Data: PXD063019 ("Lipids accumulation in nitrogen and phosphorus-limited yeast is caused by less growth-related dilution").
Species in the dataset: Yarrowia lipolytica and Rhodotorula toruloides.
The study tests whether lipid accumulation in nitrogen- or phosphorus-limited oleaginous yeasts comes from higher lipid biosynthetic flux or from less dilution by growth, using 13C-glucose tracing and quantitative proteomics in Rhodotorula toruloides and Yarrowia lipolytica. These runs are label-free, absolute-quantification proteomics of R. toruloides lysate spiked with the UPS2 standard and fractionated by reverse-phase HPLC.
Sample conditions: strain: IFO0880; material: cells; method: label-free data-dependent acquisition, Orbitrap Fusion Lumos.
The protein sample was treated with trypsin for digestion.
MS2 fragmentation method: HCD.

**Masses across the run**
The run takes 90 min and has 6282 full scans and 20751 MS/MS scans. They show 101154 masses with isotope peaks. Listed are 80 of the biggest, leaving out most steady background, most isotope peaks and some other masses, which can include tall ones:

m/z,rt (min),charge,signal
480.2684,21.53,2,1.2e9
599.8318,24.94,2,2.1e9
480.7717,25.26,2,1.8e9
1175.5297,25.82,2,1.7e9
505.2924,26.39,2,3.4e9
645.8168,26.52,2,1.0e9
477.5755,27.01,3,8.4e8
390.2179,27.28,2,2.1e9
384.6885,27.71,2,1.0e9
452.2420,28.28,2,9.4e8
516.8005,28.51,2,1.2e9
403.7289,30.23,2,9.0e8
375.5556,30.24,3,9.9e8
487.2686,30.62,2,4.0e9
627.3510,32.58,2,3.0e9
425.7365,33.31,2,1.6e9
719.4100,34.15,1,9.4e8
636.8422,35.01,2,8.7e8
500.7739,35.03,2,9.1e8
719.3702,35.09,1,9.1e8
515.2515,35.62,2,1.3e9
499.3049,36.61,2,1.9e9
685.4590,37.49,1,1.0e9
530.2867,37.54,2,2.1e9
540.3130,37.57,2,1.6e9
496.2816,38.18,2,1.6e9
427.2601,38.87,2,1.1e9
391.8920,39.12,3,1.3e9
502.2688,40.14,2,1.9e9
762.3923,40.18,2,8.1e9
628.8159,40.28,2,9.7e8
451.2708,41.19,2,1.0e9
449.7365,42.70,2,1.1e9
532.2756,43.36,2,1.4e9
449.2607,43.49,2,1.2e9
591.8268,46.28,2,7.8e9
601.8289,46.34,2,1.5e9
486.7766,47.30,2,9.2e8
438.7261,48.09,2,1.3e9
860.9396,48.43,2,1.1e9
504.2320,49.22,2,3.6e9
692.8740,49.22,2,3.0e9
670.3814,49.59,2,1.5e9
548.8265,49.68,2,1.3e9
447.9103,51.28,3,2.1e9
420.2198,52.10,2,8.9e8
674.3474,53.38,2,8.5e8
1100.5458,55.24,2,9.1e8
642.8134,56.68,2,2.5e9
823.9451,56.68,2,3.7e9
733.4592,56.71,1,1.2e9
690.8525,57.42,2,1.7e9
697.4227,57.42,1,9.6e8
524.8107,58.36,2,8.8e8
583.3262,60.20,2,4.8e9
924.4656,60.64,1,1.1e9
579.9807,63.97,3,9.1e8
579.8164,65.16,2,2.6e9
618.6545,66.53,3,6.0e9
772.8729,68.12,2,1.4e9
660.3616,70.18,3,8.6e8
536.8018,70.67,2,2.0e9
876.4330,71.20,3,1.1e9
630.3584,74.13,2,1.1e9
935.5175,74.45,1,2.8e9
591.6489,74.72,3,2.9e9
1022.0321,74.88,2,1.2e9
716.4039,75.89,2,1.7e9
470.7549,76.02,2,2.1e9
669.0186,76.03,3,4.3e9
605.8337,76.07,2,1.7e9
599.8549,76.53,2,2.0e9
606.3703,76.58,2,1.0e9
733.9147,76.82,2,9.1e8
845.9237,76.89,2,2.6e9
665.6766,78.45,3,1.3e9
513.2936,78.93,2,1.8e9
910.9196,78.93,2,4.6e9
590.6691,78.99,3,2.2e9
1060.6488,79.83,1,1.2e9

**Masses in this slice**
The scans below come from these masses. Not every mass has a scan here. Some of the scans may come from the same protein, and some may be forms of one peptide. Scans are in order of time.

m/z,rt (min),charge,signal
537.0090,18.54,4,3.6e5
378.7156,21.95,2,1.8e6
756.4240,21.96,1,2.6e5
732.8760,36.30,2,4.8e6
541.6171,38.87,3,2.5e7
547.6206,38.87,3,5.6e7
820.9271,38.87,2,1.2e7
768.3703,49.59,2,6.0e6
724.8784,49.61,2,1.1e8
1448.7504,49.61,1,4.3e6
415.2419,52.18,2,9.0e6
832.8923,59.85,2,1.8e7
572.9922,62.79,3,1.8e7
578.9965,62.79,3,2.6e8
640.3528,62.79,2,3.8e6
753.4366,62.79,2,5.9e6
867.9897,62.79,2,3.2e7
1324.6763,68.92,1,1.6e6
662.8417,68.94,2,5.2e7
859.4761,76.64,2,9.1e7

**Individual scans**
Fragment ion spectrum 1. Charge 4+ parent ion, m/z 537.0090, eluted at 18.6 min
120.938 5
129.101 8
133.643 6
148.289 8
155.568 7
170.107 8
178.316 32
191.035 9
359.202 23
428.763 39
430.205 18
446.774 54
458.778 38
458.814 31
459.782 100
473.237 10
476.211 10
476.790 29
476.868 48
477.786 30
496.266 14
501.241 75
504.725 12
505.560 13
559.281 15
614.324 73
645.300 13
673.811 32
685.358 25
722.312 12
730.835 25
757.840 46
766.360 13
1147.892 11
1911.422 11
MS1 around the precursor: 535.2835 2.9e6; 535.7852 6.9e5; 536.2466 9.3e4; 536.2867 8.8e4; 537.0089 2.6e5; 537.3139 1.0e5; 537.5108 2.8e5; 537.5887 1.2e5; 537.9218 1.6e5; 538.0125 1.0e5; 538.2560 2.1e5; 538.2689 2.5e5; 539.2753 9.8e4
Assignment: RSDAAIANGGDDQQHIHPSR [fairly confident]
Ion assignments:
359.202  y3+
430.205  b4+
496.266  y4+
501.241  b5+
559.281  y9++
614.324  b6+
645.300  y11++
673.811  y12++
685.358  b7+
722.312  y13-NH3++
730.835  y13++
757.840  y14-NH3++
766.360  y14++

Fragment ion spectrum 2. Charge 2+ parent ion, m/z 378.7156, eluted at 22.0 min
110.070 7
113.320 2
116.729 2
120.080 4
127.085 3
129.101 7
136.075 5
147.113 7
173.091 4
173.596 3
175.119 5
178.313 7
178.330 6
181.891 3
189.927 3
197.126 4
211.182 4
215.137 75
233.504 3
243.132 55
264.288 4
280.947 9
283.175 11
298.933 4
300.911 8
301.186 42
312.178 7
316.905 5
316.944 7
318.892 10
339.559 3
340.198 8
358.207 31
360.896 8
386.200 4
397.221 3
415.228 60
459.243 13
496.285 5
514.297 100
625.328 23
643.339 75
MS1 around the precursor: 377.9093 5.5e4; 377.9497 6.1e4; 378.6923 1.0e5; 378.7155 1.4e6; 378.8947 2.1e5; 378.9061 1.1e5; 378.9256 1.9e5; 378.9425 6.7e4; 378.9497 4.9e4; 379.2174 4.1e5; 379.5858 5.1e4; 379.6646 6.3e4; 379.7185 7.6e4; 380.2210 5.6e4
Assignment: IEVGGPGK [confident]
Ion assignments:
129.101  y1-H2O+
147.113  y1+
215.137  a2+
243.132  b2+
283.175  y3-H2O+
301.186  y3+
340.198  y4-H2O+
358.207  y4+
415.228  y5+
514.297  y6+
625.328  y7-H2O+
643.339  y7+

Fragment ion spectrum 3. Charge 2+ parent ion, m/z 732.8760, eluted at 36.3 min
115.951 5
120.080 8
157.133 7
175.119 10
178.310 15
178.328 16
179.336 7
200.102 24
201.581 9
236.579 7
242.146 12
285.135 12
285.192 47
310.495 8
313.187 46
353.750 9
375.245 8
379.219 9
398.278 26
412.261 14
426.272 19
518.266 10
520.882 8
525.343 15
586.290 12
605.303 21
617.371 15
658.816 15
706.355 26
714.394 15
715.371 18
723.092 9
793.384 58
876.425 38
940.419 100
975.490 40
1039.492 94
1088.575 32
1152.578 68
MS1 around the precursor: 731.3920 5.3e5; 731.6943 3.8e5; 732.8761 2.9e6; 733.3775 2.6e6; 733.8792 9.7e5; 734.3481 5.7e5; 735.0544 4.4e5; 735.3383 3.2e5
Assignment: AGAILVM[Oxidation]STSGNTAR [confident]
Ion assignments:
175.119  y1+
200.102  b3+
285.192  a4+
313.187  b4+
398.278  a5+
426.272  b5+
518.266  y5+
525.343  b6+
605.303  y6+
706.355  y7+
793.384  y8+
876.425  y9-CH4SO+
940.419  y9+
975.490  y10-CH4SO+
1039.492  y10+
1088.575  y11-CH4SO+
1152.578  y11+

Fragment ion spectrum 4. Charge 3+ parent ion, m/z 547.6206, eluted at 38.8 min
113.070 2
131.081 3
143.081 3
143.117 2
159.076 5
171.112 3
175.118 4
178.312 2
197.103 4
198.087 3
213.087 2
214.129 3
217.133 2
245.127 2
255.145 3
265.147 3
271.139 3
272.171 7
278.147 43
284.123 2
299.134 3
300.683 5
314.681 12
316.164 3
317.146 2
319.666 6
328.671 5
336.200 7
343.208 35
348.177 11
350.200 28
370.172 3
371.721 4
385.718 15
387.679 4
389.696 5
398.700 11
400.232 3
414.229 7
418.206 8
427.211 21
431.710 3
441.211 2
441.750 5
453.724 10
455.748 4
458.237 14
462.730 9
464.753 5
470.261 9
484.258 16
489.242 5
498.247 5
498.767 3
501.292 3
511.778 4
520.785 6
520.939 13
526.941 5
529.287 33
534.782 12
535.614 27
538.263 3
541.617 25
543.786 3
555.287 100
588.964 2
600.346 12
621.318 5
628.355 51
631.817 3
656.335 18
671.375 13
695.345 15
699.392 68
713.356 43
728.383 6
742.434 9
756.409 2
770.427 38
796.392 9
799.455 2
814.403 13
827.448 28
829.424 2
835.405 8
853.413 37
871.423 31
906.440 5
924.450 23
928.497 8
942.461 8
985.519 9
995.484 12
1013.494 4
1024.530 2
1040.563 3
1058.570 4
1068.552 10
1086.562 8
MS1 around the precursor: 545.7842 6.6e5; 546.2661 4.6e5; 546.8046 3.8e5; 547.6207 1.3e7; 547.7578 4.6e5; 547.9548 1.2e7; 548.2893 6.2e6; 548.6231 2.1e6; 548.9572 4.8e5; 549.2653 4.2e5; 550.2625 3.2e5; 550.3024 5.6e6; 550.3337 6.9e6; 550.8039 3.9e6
Assignment: GRPFAVAAGTGTPDAPR [confident]
Ion assignments:
131.081  GT-CO internal
143.081  AA internal
143.117  AV-CO internal
159.076  GT internal
171.112  AV internal
175.118  y1+
197.103  b2-NH3+
213.087  PD internal
214.129  b2+
217.133  PF-CO internal
245.127  PF internal
255.145  y2-NH3+
265.147  b5++
272.171  y2+
278.147  y5++
284.123  PDA internal
314.681  b6++
316.164  PFA internal
317.146  GTGT internal
319.666  y6-H2O++
328.671  y6++
343.208  y3+
348.177  y7-H2O++
350.200  b7++
385.718  b8++
398.700  y8-H2O++
414.229  b9++
427.211  y9-H2O++
441.211  y4-NH3+
455.748  b10-H2O++
458.237  y4+
462.730  y10-H2O++
464.753  b10++
484.258  b11-H2O++
498.247  y11-H2O++
501.292  a5+
529.287  b5+
534.782  b12-H2O++
538.263  y5-NH3+
541.617  precursor-H2O+++
543.786  b12++
555.287  y5+
628.355  b6+
656.335  y6+
695.345  y7-H2O+
699.392  b7+
713.356  y7+
742.434  a8+
770.427  b8+
796.392  y8-H2O+
799.455  a9+
814.403  y8+
827.448  b9+
853.413  y9-H2O+
871.423  y9+
924.450  y10-H2O+
928.497  b10+
942.461  y10+
985.519  b11+
995.484  y11-H2O+
1013.494  y11+
1058.570  a12+
1068.552  b12-H2O+
1086.562  b12+

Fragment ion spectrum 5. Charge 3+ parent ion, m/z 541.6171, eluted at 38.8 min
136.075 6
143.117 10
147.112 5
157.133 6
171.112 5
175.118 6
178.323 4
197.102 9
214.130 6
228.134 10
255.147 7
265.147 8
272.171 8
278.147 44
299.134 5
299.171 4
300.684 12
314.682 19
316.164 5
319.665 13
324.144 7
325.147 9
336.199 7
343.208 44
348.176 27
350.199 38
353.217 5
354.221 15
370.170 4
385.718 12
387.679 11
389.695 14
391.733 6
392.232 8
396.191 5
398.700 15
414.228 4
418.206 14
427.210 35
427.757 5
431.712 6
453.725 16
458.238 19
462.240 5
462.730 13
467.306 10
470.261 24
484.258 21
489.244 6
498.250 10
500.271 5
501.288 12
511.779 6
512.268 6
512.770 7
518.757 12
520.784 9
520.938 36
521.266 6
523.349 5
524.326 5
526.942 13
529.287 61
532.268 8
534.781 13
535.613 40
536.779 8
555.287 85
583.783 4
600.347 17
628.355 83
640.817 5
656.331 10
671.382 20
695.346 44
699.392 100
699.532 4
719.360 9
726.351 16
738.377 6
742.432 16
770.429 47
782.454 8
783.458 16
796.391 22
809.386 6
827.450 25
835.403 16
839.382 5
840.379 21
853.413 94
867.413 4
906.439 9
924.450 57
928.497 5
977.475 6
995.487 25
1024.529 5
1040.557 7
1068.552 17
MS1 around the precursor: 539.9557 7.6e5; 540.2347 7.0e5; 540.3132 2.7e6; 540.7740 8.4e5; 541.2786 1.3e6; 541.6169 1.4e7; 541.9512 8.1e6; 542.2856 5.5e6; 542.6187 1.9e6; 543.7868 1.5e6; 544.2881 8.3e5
Against scan 4, this peptide measures about 18.01 Da lighter. Recurring here: scan 4's b9++, b10+, y1+, y2+, y3+, y4+, y5+ and y5++. Shifted by that mass, divided by the ion's charge: scan 4's b12+ to 1068.552, b12++ to 534.781, y6++ to 319.665, y7+ to 695.346, y8+ to 796.391.
Assignment: GRPFAVAAGTGT[Dehydrated]PDAPR [leaning]
Ion assignments:
143.117  AV-CO internal
171.112  AV internal
175.118  y1+
197.102  b2-NH3+
214.130  b2+
255.147  y2-NH3+
265.147  b5++
272.171  y2+
278.147  y5++
299.134  GTGT[Dehydrated] internal
299.171  VAAG internal
314.682  b6++
316.164  PFA internal
319.665  y6++
343.208  y3+
348.176  y7++
350.199  b7++
385.718  b8++
389.695  y8-H2O++
398.700  y8++
414.228  b9++
418.206  y9-H2O++
427.210  y9++
453.725  y10-H2O++
458.238  y4+
462.730  y10++
484.258  b11-H2O++
489.244  y11-H2O++
498.250  y11++
529.287  b5+
534.781  b12++
535.613  precursor-H2O+++
555.287  y5+
628.355  b6+
640.817  b14++
695.346  y7+
699.392  b7+
742.432  a8+
770.429  b8+
796.391  y8+
827.450  b9+
835.403  y9-H2O+
853.413  y9+
906.439  y10-H2O+
924.450  y10+
928.497  b10+
977.475  y11-H2O+
995.487  y11+
1040.557  a12+
1068.552  b12+

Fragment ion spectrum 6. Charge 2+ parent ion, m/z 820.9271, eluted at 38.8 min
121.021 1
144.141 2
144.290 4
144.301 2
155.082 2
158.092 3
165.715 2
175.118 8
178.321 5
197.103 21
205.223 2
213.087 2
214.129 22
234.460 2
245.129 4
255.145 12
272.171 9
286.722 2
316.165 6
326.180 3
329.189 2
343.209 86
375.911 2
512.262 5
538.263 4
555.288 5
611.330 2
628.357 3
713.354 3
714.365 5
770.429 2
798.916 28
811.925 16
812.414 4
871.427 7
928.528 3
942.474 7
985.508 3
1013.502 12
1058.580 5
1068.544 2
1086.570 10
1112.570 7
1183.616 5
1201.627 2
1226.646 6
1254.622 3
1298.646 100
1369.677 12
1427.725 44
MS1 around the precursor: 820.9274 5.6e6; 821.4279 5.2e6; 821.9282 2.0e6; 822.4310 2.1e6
The same neutral mass as scan 4, at another charge and at about the same time. The peaks in common include that scan's y1+, y2+, y3+, y5+, y7+, y9+, y10+ and y11+.
Assignment: GRPFAVAAGTGTPDAPR [confident]
Ion assignments:
158.092  y1-NH3+
175.118  y1+
197.103  b2-NH3+
213.087  PD internal
214.129  b2+
245.129  PF internal
255.145  y2-NH3+
272.171  y2+
316.165  PFA internal
326.180  y3-NH3+
343.209  y3+
512.262  b5-NH3+
538.263  y5-NH3+
555.288  y5+
611.330  b6-NH3+
628.357  b6+
713.354  y7+
714.365  y15++
770.429  b8+
811.925  precursor-H2O++
812.414  precursor-NH3++
871.427  y9+
942.474  y10+
985.508  b11+
1013.502  y11+
1068.544  b12-H2O+
1086.570  b12+
1112.570  y12+
1183.616  b13+
1298.646  b14+
1369.677  b15+
1427.725  y15+

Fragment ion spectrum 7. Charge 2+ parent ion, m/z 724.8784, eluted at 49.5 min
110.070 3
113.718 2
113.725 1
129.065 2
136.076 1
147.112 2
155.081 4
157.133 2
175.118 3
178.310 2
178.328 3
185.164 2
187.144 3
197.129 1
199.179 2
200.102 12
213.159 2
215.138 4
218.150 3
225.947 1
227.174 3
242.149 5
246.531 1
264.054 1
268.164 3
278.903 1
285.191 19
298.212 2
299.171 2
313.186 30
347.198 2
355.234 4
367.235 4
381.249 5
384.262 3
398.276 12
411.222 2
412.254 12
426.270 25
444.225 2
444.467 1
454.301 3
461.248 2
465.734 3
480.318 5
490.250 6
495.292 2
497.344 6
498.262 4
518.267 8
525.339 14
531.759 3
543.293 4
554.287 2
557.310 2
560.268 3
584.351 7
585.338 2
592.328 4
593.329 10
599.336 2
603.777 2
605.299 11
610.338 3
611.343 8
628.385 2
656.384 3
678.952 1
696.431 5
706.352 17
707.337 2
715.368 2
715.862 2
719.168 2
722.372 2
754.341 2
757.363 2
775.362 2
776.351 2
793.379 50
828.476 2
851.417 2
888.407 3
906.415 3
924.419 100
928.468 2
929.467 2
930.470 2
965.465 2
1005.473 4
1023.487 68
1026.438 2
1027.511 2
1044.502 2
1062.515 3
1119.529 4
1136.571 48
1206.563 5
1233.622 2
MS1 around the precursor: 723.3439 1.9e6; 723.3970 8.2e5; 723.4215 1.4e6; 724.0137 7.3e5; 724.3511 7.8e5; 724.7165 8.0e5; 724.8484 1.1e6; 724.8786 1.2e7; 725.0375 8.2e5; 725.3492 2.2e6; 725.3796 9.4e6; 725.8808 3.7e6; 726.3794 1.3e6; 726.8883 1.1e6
Compared with scan 3, the neutral mass is about 16.00 Da lighter. Recurring here: that scan's b4+, b5+, b6+, y1+, y5+, y6+, y7+ and y8+. Shifted by that mass: that scan's y9+ to 924.419, y10+ to 1023.487, y11+ to 1136.571.
Assignment: AGAILVMSTSGNTAR [confident]
Ion assignments:
129.065  b2+
175.118  y1+
185.164  LV-CO internal
199.179  IL-CO internal
200.102  b3+
213.159  LV internal
227.174  IL internal
242.149  GAI internal
285.191  a4+
298.212  AIL internal
313.186  b4+
355.234  GAIL internal
398.276  a5+
426.270  b5+
461.248  y4+
497.344  a6+
518.267  y5+
525.339  b6+
605.299  y6+
628.385  a7+
656.384  b7+
706.352  y7+
775.362  y8-H2O+
776.351  y8-NH3+
793.379  y8+
906.415  y9-H2O+
924.419  y9+
1005.473  y10-H2O+
1023.487  y10+
1136.571  y11+
Probably mixed in: ELSGPNEFEVEAK (2+), giving y1+ 147.112, y2+ 218.150, y6+ 722.372, y7+ 851.417, y9+ 1062.515, y10+ 1119.529, y11+ 1206.563

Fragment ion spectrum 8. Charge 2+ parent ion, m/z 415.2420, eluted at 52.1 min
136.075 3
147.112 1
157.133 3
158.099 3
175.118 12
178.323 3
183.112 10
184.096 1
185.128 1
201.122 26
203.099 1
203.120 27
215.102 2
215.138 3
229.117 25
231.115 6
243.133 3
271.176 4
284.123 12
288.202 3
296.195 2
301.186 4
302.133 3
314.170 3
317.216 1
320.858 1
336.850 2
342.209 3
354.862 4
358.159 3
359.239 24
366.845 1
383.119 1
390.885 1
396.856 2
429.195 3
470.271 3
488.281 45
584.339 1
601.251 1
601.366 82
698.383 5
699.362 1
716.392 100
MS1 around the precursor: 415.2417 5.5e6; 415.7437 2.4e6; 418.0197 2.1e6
Assignment: IDIEALR [leaning]; else LDLEALR [doubtful]
The I/L forms fit the peaks equally well.
Ion assignments, assuming the first:
157.133  AL-CO internal
175.118  y1+
185.128  AL internal
201.122  a2+
215.138  IE-CO internal
229.117  b2+
243.133  IE internal
271.176  y2-NH3+
288.202  y2+
301.186  y5++
314.170  IEA internal
342.209  y3-NH3+
358.159  DIE internal
359.239  y3+
429.195  DIEA internal
470.271  y4-H2O+
488.281  y4+
584.339  y5-NH3+
601.366  y5+
698.383  y6-H2O+
699.362  y6-NH3+
716.392  y6+

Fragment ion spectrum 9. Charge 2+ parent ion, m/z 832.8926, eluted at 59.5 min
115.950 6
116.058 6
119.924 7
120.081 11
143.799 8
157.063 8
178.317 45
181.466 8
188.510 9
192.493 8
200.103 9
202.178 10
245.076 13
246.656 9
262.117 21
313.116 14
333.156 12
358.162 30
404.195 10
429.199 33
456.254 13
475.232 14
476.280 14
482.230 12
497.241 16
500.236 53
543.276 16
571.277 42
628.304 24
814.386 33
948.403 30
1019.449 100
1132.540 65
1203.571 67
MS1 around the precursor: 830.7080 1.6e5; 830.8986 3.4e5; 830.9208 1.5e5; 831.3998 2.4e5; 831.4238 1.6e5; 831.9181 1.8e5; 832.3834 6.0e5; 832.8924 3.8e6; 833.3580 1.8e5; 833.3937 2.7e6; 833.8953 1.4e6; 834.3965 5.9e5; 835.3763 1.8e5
Assignment: SSSSLAIAC[Nethylmaleimide]EDSTIR [fairly confident]
Ion assignments:
157.063  b2-H2O+
476.280  y4+
948.403  y7+
1019.449  y8+
1132.540  y9+
1203.571  y10+

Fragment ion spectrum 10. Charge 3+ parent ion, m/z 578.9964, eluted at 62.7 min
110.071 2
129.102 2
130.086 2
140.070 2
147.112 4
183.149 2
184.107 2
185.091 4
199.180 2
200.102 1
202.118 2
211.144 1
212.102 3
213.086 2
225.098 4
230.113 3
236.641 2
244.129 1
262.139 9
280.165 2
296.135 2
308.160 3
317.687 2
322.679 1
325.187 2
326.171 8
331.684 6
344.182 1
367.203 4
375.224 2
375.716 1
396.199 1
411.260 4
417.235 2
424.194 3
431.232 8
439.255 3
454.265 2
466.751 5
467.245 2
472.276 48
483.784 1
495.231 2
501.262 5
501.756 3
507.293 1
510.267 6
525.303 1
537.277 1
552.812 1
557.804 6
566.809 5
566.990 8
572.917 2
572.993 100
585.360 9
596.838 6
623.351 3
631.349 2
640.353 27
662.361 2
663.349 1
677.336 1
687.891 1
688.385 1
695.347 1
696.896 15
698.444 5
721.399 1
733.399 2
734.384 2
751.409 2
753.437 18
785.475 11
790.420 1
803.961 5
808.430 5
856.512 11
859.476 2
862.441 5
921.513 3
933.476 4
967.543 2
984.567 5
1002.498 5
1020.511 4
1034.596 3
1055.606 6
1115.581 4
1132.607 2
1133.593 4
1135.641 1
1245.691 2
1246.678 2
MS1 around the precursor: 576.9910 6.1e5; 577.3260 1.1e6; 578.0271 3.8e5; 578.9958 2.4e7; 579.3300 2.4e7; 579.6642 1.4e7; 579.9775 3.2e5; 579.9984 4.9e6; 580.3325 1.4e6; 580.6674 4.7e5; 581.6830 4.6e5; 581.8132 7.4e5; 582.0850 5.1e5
Assignment: QTLISHAQASLIPLDK [confident]
Ion assignments:
110.071  imm(H)
129.102  y1-H2O+
130.086  y1-NH3+
147.112  y1+
183.149  IP-CO internal
200.102  AQ internal
202.118  a2+
211.144  IP internal
212.102  b2-H2O+
213.086  b2-NH3+
225.098  SH internal
230.113  b2+
236.641  y4++
244.129  y2-H2O+
262.139  y2+
296.135  SHA internal
325.187  b3-H2O+
326.171  b3-NH3+
331.684  b6-H2O++
367.203  b7-H2O++
375.224  y3+
411.260  SLIP internal
424.194  SHAQ internal
431.232  b8-H2O++
439.255  b4-NH3+
454.265  y4-H2O+
466.751  b9-H2O++
467.245  b9-NH3++
472.276  y4+
483.784  y9-H2O++
510.267  b10-H2O++
525.303  b5-H2O+
566.809  b11-H2O++
572.993  precursor-H2O+++
585.360  y5+
596.838  y11++
623.351  b12-H2O++
631.349  y12-H2O++
640.353  y12++
662.361  b6-H2O+
663.349  b6-NH3+
687.891  y13-H2O++
688.385  y13-NH3++
696.896  y13++
698.444  y6+
733.399  b7-H2O+
734.384  b7-NH3+
751.409  b7+
753.437  y14++
785.475  y7+
803.961  y15++
856.512  y8+
862.441  b8-NH3+
933.476  b9-NH3+
967.543  y9-NH3+
984.567  y9+
1020.511  b10-NH3+
1055.606  y10+
1132.607  b11-H2O+
1133.593  b11-NH3+
1245.691  b12-H2O+
1246.678  b12-NH3+

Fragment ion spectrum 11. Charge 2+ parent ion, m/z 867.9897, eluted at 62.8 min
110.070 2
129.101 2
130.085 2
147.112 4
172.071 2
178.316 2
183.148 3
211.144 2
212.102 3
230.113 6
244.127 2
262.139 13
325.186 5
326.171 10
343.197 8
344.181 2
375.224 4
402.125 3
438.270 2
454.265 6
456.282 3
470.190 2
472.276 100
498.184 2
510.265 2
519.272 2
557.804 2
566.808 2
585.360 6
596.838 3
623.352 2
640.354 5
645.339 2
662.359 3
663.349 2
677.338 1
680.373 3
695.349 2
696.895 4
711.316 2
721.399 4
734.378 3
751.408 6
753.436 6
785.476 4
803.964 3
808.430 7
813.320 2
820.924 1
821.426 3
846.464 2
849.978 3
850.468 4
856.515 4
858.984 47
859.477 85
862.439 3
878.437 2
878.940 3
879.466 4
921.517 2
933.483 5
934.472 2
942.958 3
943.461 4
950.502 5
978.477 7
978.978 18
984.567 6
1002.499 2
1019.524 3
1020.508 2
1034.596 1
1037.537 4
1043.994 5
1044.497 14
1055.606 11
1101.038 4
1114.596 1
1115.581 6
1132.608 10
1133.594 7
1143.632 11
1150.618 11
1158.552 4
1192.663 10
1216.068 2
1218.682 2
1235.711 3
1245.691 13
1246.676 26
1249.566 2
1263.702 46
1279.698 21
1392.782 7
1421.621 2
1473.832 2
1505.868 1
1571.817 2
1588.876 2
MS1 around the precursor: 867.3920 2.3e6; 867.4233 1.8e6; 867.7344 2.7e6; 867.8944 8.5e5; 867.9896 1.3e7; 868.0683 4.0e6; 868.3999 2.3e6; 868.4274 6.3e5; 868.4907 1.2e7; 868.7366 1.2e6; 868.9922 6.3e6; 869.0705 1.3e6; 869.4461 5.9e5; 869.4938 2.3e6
The same neutral mass as scan 10, at another charge and at about the same time. Recurring here: that scan's y8+, y9+, y10+, y11++, y12++, y13++, y14++ and y15++.
Assignment: QTLISHAQASLIPLDK [confident]
Ion assignments:
110.070  imm(H)
129.101  y1-H2O+
130.085  y1-NH3+
147.112  y1+
183.148  IP-CO internal
211.144  IP internal
212.102  b2-H2O+
230.113  b2+
244.127  y2-H2O+
262.139  y2+
325.186  b3-H2O+
326.171  b3-NH3+
343.197  b3+
375.224  y3+
438.270  b4-H2O+
454.265  y4-H2O+
456.282  b4+
472.276  y4+
510.265  b10-H2O++
519.272  b10++
566.808  b11-H2O++
585.360  y5+
596.838  y11++
623.352  b12-H2O++
640.354  y12++
662.359  b6-H2O+
663.349  b6-NH3+
680.373  b6+
696.895  y13++
734.378  b7-NH3+
751.408  b7+
753.436  y14++
785.476  y7+
803.964  y15++
856.515  y8+
858.984  precursor-H2O++
859.477  precursor-NH3++
862.439  b8-NH3+
879.466  b8+
933.483  b9-NH3+
950.502  b9+
984.567  y9+
1019.524  b10-H2O+
1020.508  b10-NH3+
1037.537  b10+
1055.606  y10+
1132.608  b11-H2O+
1133.594  b11-NH3+
1150.618  b11+
1192.663  y11+
1235.711  a12+
1245.691  b12-H2O+
1246.676  b12-NH3+
1263.702  b12+
1279.698  y12+
1392.782  y13+
1473.832  b14+
1505.868  y14+
1588.876  b15+

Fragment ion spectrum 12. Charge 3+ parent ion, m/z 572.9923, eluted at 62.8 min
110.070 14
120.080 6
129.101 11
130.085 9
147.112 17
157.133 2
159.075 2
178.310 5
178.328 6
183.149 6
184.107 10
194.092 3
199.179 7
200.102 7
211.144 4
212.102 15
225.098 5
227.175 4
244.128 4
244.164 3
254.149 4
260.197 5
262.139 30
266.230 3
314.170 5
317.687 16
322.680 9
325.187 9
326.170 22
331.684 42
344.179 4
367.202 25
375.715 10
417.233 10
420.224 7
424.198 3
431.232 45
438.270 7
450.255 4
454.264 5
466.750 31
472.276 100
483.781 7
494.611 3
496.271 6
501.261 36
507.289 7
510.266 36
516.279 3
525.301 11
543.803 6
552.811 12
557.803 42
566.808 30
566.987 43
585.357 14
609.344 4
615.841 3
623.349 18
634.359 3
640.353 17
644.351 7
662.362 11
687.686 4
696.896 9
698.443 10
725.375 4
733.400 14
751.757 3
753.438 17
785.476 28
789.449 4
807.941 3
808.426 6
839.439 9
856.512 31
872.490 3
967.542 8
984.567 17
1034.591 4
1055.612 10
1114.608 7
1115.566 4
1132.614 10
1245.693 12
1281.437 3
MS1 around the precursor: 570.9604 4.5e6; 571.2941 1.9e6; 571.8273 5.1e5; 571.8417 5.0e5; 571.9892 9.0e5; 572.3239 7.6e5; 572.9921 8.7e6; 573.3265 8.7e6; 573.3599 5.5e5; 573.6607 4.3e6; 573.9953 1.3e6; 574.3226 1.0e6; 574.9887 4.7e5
Compared with scan 11, this peptide measures about 18.01 Da lighter. Shared peaks include that scan's y5+, y7+, y8+, y9+, y10+, y12++, y13++ and y14++. Shifted by that mass: scan 11's b2+ to 212.102, b3+ to 325.187, b4+ to 438.270, b6+ to 662.362, b7+ to 733.400.
Assignment: QT[Dehydrated]LISHAQASLIPLDK [fairly confident]
Ion assignments:
110.070  imm(H)
129.101  y1-H2O+
130.085  y1-NH3+
147.112  y1+
159.075  AS internal
183.149  IP-CO internal
184.107  a2+
194.092  b2-H2O+
199.179  LI-CO internal
200.102  AQ internal
211.144  IP internal
212.102  b2+
225.098  SH internal
227.175  LI internal
244.128  y2-H2O+
262.139  y2+
322.680  b6-H2O++
325.187  b3+
326.170  PLD internal
331.684  b6++
367.202  b7++
431.232  b8++
438.270  b4+
454.264  y4-H2O+
466.750  b9++
472.276  y4+
483.781  y9-H2O++
501.261  b10-H2O++
507.289  b5-H2O+
510.266  b10++
525.301  b5+
557.803  b11-H2O++
566.808  b11++
566.987  precursor-H2O+++
585.357  y5+
623.349  b12++
640.353  y12++
644.351  b6-H2O+
662.362  b6+
696.896  y13++
698.443  y6+
733.400  b7+
753.438  y14++
785.476  y7+
856.512  y8+
967.542  y9-NH3+
984.567  y9+
1055.612  y10+
1114.608  b11-H2O+
1132.614  b11+
1245.693  b12+

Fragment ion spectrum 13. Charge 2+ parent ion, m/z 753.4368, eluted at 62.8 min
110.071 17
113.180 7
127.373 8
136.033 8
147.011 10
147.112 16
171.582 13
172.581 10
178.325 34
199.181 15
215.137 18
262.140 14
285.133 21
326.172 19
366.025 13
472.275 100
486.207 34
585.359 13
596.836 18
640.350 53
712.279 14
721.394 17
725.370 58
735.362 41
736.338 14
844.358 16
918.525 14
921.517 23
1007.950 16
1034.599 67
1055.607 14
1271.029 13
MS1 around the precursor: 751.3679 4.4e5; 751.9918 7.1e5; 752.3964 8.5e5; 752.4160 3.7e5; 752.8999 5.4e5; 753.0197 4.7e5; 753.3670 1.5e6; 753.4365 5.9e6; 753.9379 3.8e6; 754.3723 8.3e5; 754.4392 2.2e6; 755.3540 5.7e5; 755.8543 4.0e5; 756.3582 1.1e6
Compared with scan 11, this peptide measures about 229.11 Da lighter. The peaks in common include that scan's y1+, y2+, y4+, y5+, y10+, y11++ and y12++. Moved by the same mass: scan 11's b9+ to 721.394 (b7+ here), b11+ to 921.517 (b9+ here), b12+ to 1034.599 (b10+ here).
Assignment: LISHAQASLIPLDK [leaning]; else LISHAQASLIPIDK [doubtful]; else LISHAQASLLPLDK [doubtful]
The I/L forms fit the peaks equally well.
Ion assignments, assuming the first:
110.071  imm(H)
147.112  y1+
199.181  a2+
262.140  y2+
326.172  PLD internal
472.275  y4+
585.359  y5+
596.836  y11++
640.350  y12++
721.394  b7+
921.517  b9+
1034.599  b10+
1055.607  y10+

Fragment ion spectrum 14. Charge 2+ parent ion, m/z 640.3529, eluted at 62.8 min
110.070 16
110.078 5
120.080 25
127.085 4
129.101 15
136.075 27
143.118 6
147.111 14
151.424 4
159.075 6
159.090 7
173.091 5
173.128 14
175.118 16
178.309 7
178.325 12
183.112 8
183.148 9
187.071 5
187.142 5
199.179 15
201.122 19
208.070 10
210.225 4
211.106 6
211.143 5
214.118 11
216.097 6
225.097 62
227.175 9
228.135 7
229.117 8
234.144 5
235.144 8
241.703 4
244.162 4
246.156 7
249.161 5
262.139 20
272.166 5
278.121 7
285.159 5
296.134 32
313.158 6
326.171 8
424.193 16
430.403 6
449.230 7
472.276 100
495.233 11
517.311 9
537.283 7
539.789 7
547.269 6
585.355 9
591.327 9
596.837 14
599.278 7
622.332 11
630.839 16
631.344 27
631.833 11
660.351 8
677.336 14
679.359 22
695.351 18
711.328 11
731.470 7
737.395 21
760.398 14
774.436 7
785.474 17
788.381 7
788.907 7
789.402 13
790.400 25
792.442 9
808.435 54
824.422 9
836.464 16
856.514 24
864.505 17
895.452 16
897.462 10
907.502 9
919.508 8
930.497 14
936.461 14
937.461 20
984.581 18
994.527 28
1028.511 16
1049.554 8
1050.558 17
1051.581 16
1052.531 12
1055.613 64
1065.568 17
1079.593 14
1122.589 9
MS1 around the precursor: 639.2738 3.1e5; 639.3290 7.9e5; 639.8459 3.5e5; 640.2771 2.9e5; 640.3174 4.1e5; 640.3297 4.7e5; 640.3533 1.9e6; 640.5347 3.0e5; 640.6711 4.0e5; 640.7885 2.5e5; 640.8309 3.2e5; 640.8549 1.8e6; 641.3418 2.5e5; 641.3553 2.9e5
Relative to scan 11, this peptide measures about 455.27 Da lighter. Shared peaks include scan 11's y2+, y4+, y5+, y7+, y8+, y9+, y10+ and y11++. Moved by the same mass: scan 11's b6+ to 225.097 (b2+ here), b7+ to 296.134 (b3+ here), b8+ to 424.193 (b4+ here), b9+ to 495.233 (b5+ here), b11+ to 695.351 (b7+ here).
Assignment: SHAQASLIPLDK [leaning]; else SHAQASLIPIDK [doubtful]; else SHAQASLLPLDK [doubtful]
The I/L forms fit the peaks equally well.
Ion assignments, assuming the first:
110.070  imm(H)
129.101  y1-H2O+
147.111  y1+
225.097  b2+
262.139  y2+
278.121  b3-H2O+
296.134  b3+
326.171  PLD internal
424.193  b4+
472.276  y4+
495.233  b5+
585.355  y5+
596.837  y11++
631.344  precursor-H2O++
631.833  precursor-NH3++
677.336  b7-H2O+
695.351  b7+
785.474  y7+
808.435  b8+
856.514  y8+
984.581  y9+
1055.613  y10+

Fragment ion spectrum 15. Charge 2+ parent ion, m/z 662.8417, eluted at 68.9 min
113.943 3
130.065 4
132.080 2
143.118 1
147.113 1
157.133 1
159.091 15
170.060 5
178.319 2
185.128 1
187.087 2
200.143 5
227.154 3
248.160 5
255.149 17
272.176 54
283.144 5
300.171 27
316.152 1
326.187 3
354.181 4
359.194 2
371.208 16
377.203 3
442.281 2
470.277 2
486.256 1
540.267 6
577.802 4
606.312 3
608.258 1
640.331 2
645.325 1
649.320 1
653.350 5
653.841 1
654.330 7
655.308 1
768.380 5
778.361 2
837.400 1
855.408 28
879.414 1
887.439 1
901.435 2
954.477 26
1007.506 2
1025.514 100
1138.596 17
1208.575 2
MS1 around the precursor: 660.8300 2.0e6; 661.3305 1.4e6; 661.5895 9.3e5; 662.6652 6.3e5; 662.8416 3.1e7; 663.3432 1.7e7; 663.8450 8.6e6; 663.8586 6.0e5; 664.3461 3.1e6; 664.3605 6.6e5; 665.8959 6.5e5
Assignment: WLAVSDLYETK [confident]
Ion assignments:
147.113  y1+
157.133  LA-CO internal
159.091  imm(W)
185.128  LA internal
248.160  y2+
272.176  a2+
300.171  b2+
316.152  SDL internal
359.194  y3-H2O+
371.208  b3+
377.203  y3+
442.281  a4+
470.277  b4+
540.267  y4+
653.350  y5+
653.841  precursor-H2O++
654.330  precursor-NH3++
768.380  y6+
837.400  y7-H2O+
855.408  y7+
954.477  y8+
1007.506  y9-H2O+
1025.514  y9+
1138.596  y10+

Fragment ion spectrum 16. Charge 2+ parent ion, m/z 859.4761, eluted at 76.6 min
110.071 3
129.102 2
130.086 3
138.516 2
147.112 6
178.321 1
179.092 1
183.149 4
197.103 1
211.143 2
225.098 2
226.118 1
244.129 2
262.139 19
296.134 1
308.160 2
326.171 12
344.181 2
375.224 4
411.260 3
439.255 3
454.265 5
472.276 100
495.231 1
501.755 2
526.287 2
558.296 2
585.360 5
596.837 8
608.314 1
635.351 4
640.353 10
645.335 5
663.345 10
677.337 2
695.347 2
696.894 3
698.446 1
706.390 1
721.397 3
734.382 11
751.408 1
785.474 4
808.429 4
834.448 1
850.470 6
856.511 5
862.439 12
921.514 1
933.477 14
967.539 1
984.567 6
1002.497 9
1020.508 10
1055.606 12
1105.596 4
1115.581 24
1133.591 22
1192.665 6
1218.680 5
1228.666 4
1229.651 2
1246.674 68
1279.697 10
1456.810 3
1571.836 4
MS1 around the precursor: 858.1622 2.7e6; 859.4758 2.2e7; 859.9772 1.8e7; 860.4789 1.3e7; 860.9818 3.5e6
Compared with scan 11, the neutral mass is about 17.03 Da lighter. Shared peaks include that scan's y8+, y9+, y10+, y11+, y11++, y12+, y12++ and y13++. Moved by the same mass: that scan's b3+ to 326.171, b4+ to 439.255, b6+ to 663.345, b7+ to 734.382, b8+ to 862.439.
Assignment: [Gln->pyro-Glu]-QTLISHAQASLIPLDK [confident]
Ion assignments:
110.071  imm(H)
129.102  y1-H2O+
130.086  y1-NH3+
147.112  y1+
183.149  IP-CO internal
197.103  SH-CO internal
211.143  IP internal
225.098  SH internal
244.129  y2-H2O+
262.139  y2+
296.134  SHA internal
308.160  b3-H2O+
326.171  b3+
375.224  y3+
411.260  a4+
439.255  b4+
454.265  y4-H2O+
472.276  y4+
501.755  b10-H2O++
526.287  b5+
558.296  b11-H2O++
585.360  y5+
596.837  y11++
635.351  a6+
640.353  y12++
645.335  b6-H2O+
663.345  b6+
696.894  y13++
698.446  y6+
706.390  a7+
734.382  b7+
785.474  y7+
834.448  a8+
850.470  precursor-H2O++
856.511  y8+
862.439  b8+
933.477  b9+
967.539  y9-NH3+
984.567  y9+
1002.497  b10-H2O+
1020.508  b10+
1055.606  y10+
1105.596  a11+
1115.581  b11-H2O+
1133.591  b11+
1192.665  y11+
1218.680  a12+
1228.666  b12-H2O+
1229.651  b12-NH3+
1246.674  b12+
1279.697  y12+
1456.810  b14+
1571.836  b15+

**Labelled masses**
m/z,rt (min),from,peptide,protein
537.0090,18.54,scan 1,RSDAAIANGGDDQQHIHPSR,U3 small nucleolar RNA-associated protein 4 (A0A0K3C5A3)
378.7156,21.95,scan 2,IEVGGPGK,U3 small nucleolar RNA-associated protein 4 (A0A0K3C5A3)
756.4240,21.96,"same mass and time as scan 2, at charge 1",IEVGGPGK,U3 small nucleolar RNA-associated protein 4 (A0A0K3C5A3)
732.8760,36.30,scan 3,AGAILVM[Oxidation]STSGNTAR,Pyruvate kinase (A0A0K3CAL1)
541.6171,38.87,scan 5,GRPFAVAAGTGT[Dehydrated]PDAPR (uncertain),"U3 small nucleolar RNA-associated protein 4 (A0A0K3C5A3), if the peptide is right"
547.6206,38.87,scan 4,GRPFAVAAGTGTPDAPR,U3 small nucleolar RNA-associated protein 4 (A0A0K3C5A3)
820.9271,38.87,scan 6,GRPFAVAAGTGTPDAPR,U3 small nucleolar RNA-associated protein 4 (A0A0K3C5A3)
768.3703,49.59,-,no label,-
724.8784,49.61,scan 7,AGAILVMSTSGNTAR,Pyruvate kinase (A0A0K3CAL1)
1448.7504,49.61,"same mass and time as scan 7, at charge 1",AGAILVMSTSGNTAR,Pyruvate kinase (A0A0K3CAL1)
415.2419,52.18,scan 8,IDIEALR (I or L uncertain),U3 small nucleolar RNA-associated protein 4 (A0A0K3C5A3)
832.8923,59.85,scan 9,SSSSLAIAC[Nethylmaleimide]EDSTIR,U3 small nucleolar RNA-associated protein 4 (A0A0K3C5A3)
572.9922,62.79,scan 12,QT[Dehydrated]LISHAQASLIPLDK,Glutathione S-transferase (A0A0K3C7D6)
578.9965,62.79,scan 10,QTLISHAQASLIPLDK,Glutathione S-transferase (A0A0K3C7D6)
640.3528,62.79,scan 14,SHAQASLIPLDK (I or L uncertain),Glutathione S-transferase (A0A0K3C7D6)
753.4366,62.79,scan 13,LISHAQASLIPLDK (I or L uncertain),Glutathione S-transferase (A0A0K3C7D6)
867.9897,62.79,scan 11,QTLISHAQASLIPLDK,Glutathione S-transferase (A0A0K3C7D6)
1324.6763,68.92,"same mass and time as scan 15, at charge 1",WLAVSDLYETK,U3 small nucleolar RNA-associated protein 4 (A0A0K3C5A3)
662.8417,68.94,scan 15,WLAVSDLYETK,U3 small nucleolar RNA-associated protein 4 (A0A0K3C5A3)
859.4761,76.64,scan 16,[Gln->pyro-Glu]-QTLISHAQASLIPLDK,Glutathione S-transferase (A0A0K3C7D6)

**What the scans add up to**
- Scans 1, 2, 4, 6, 8, 9 and 15: 6 peptides of U3 small nucleolar RNA-associated protein 4 (FGENESH: predicted gene_1.695, A0A0K3C5A3). These scans cover residues 213-227, 242-249, 516-532, 621-631, 871-890 and 918-924 of its 1025 residues. Scan 5 may belong here too.
- Scans 10, 11, 12, 13, 14 and 16: 3 peptides of Glutathione S-transferase (FGENESH: predicted gene_1.453, A0A0K3C7D6). These scans cover residues 179-194 of its 267 residues.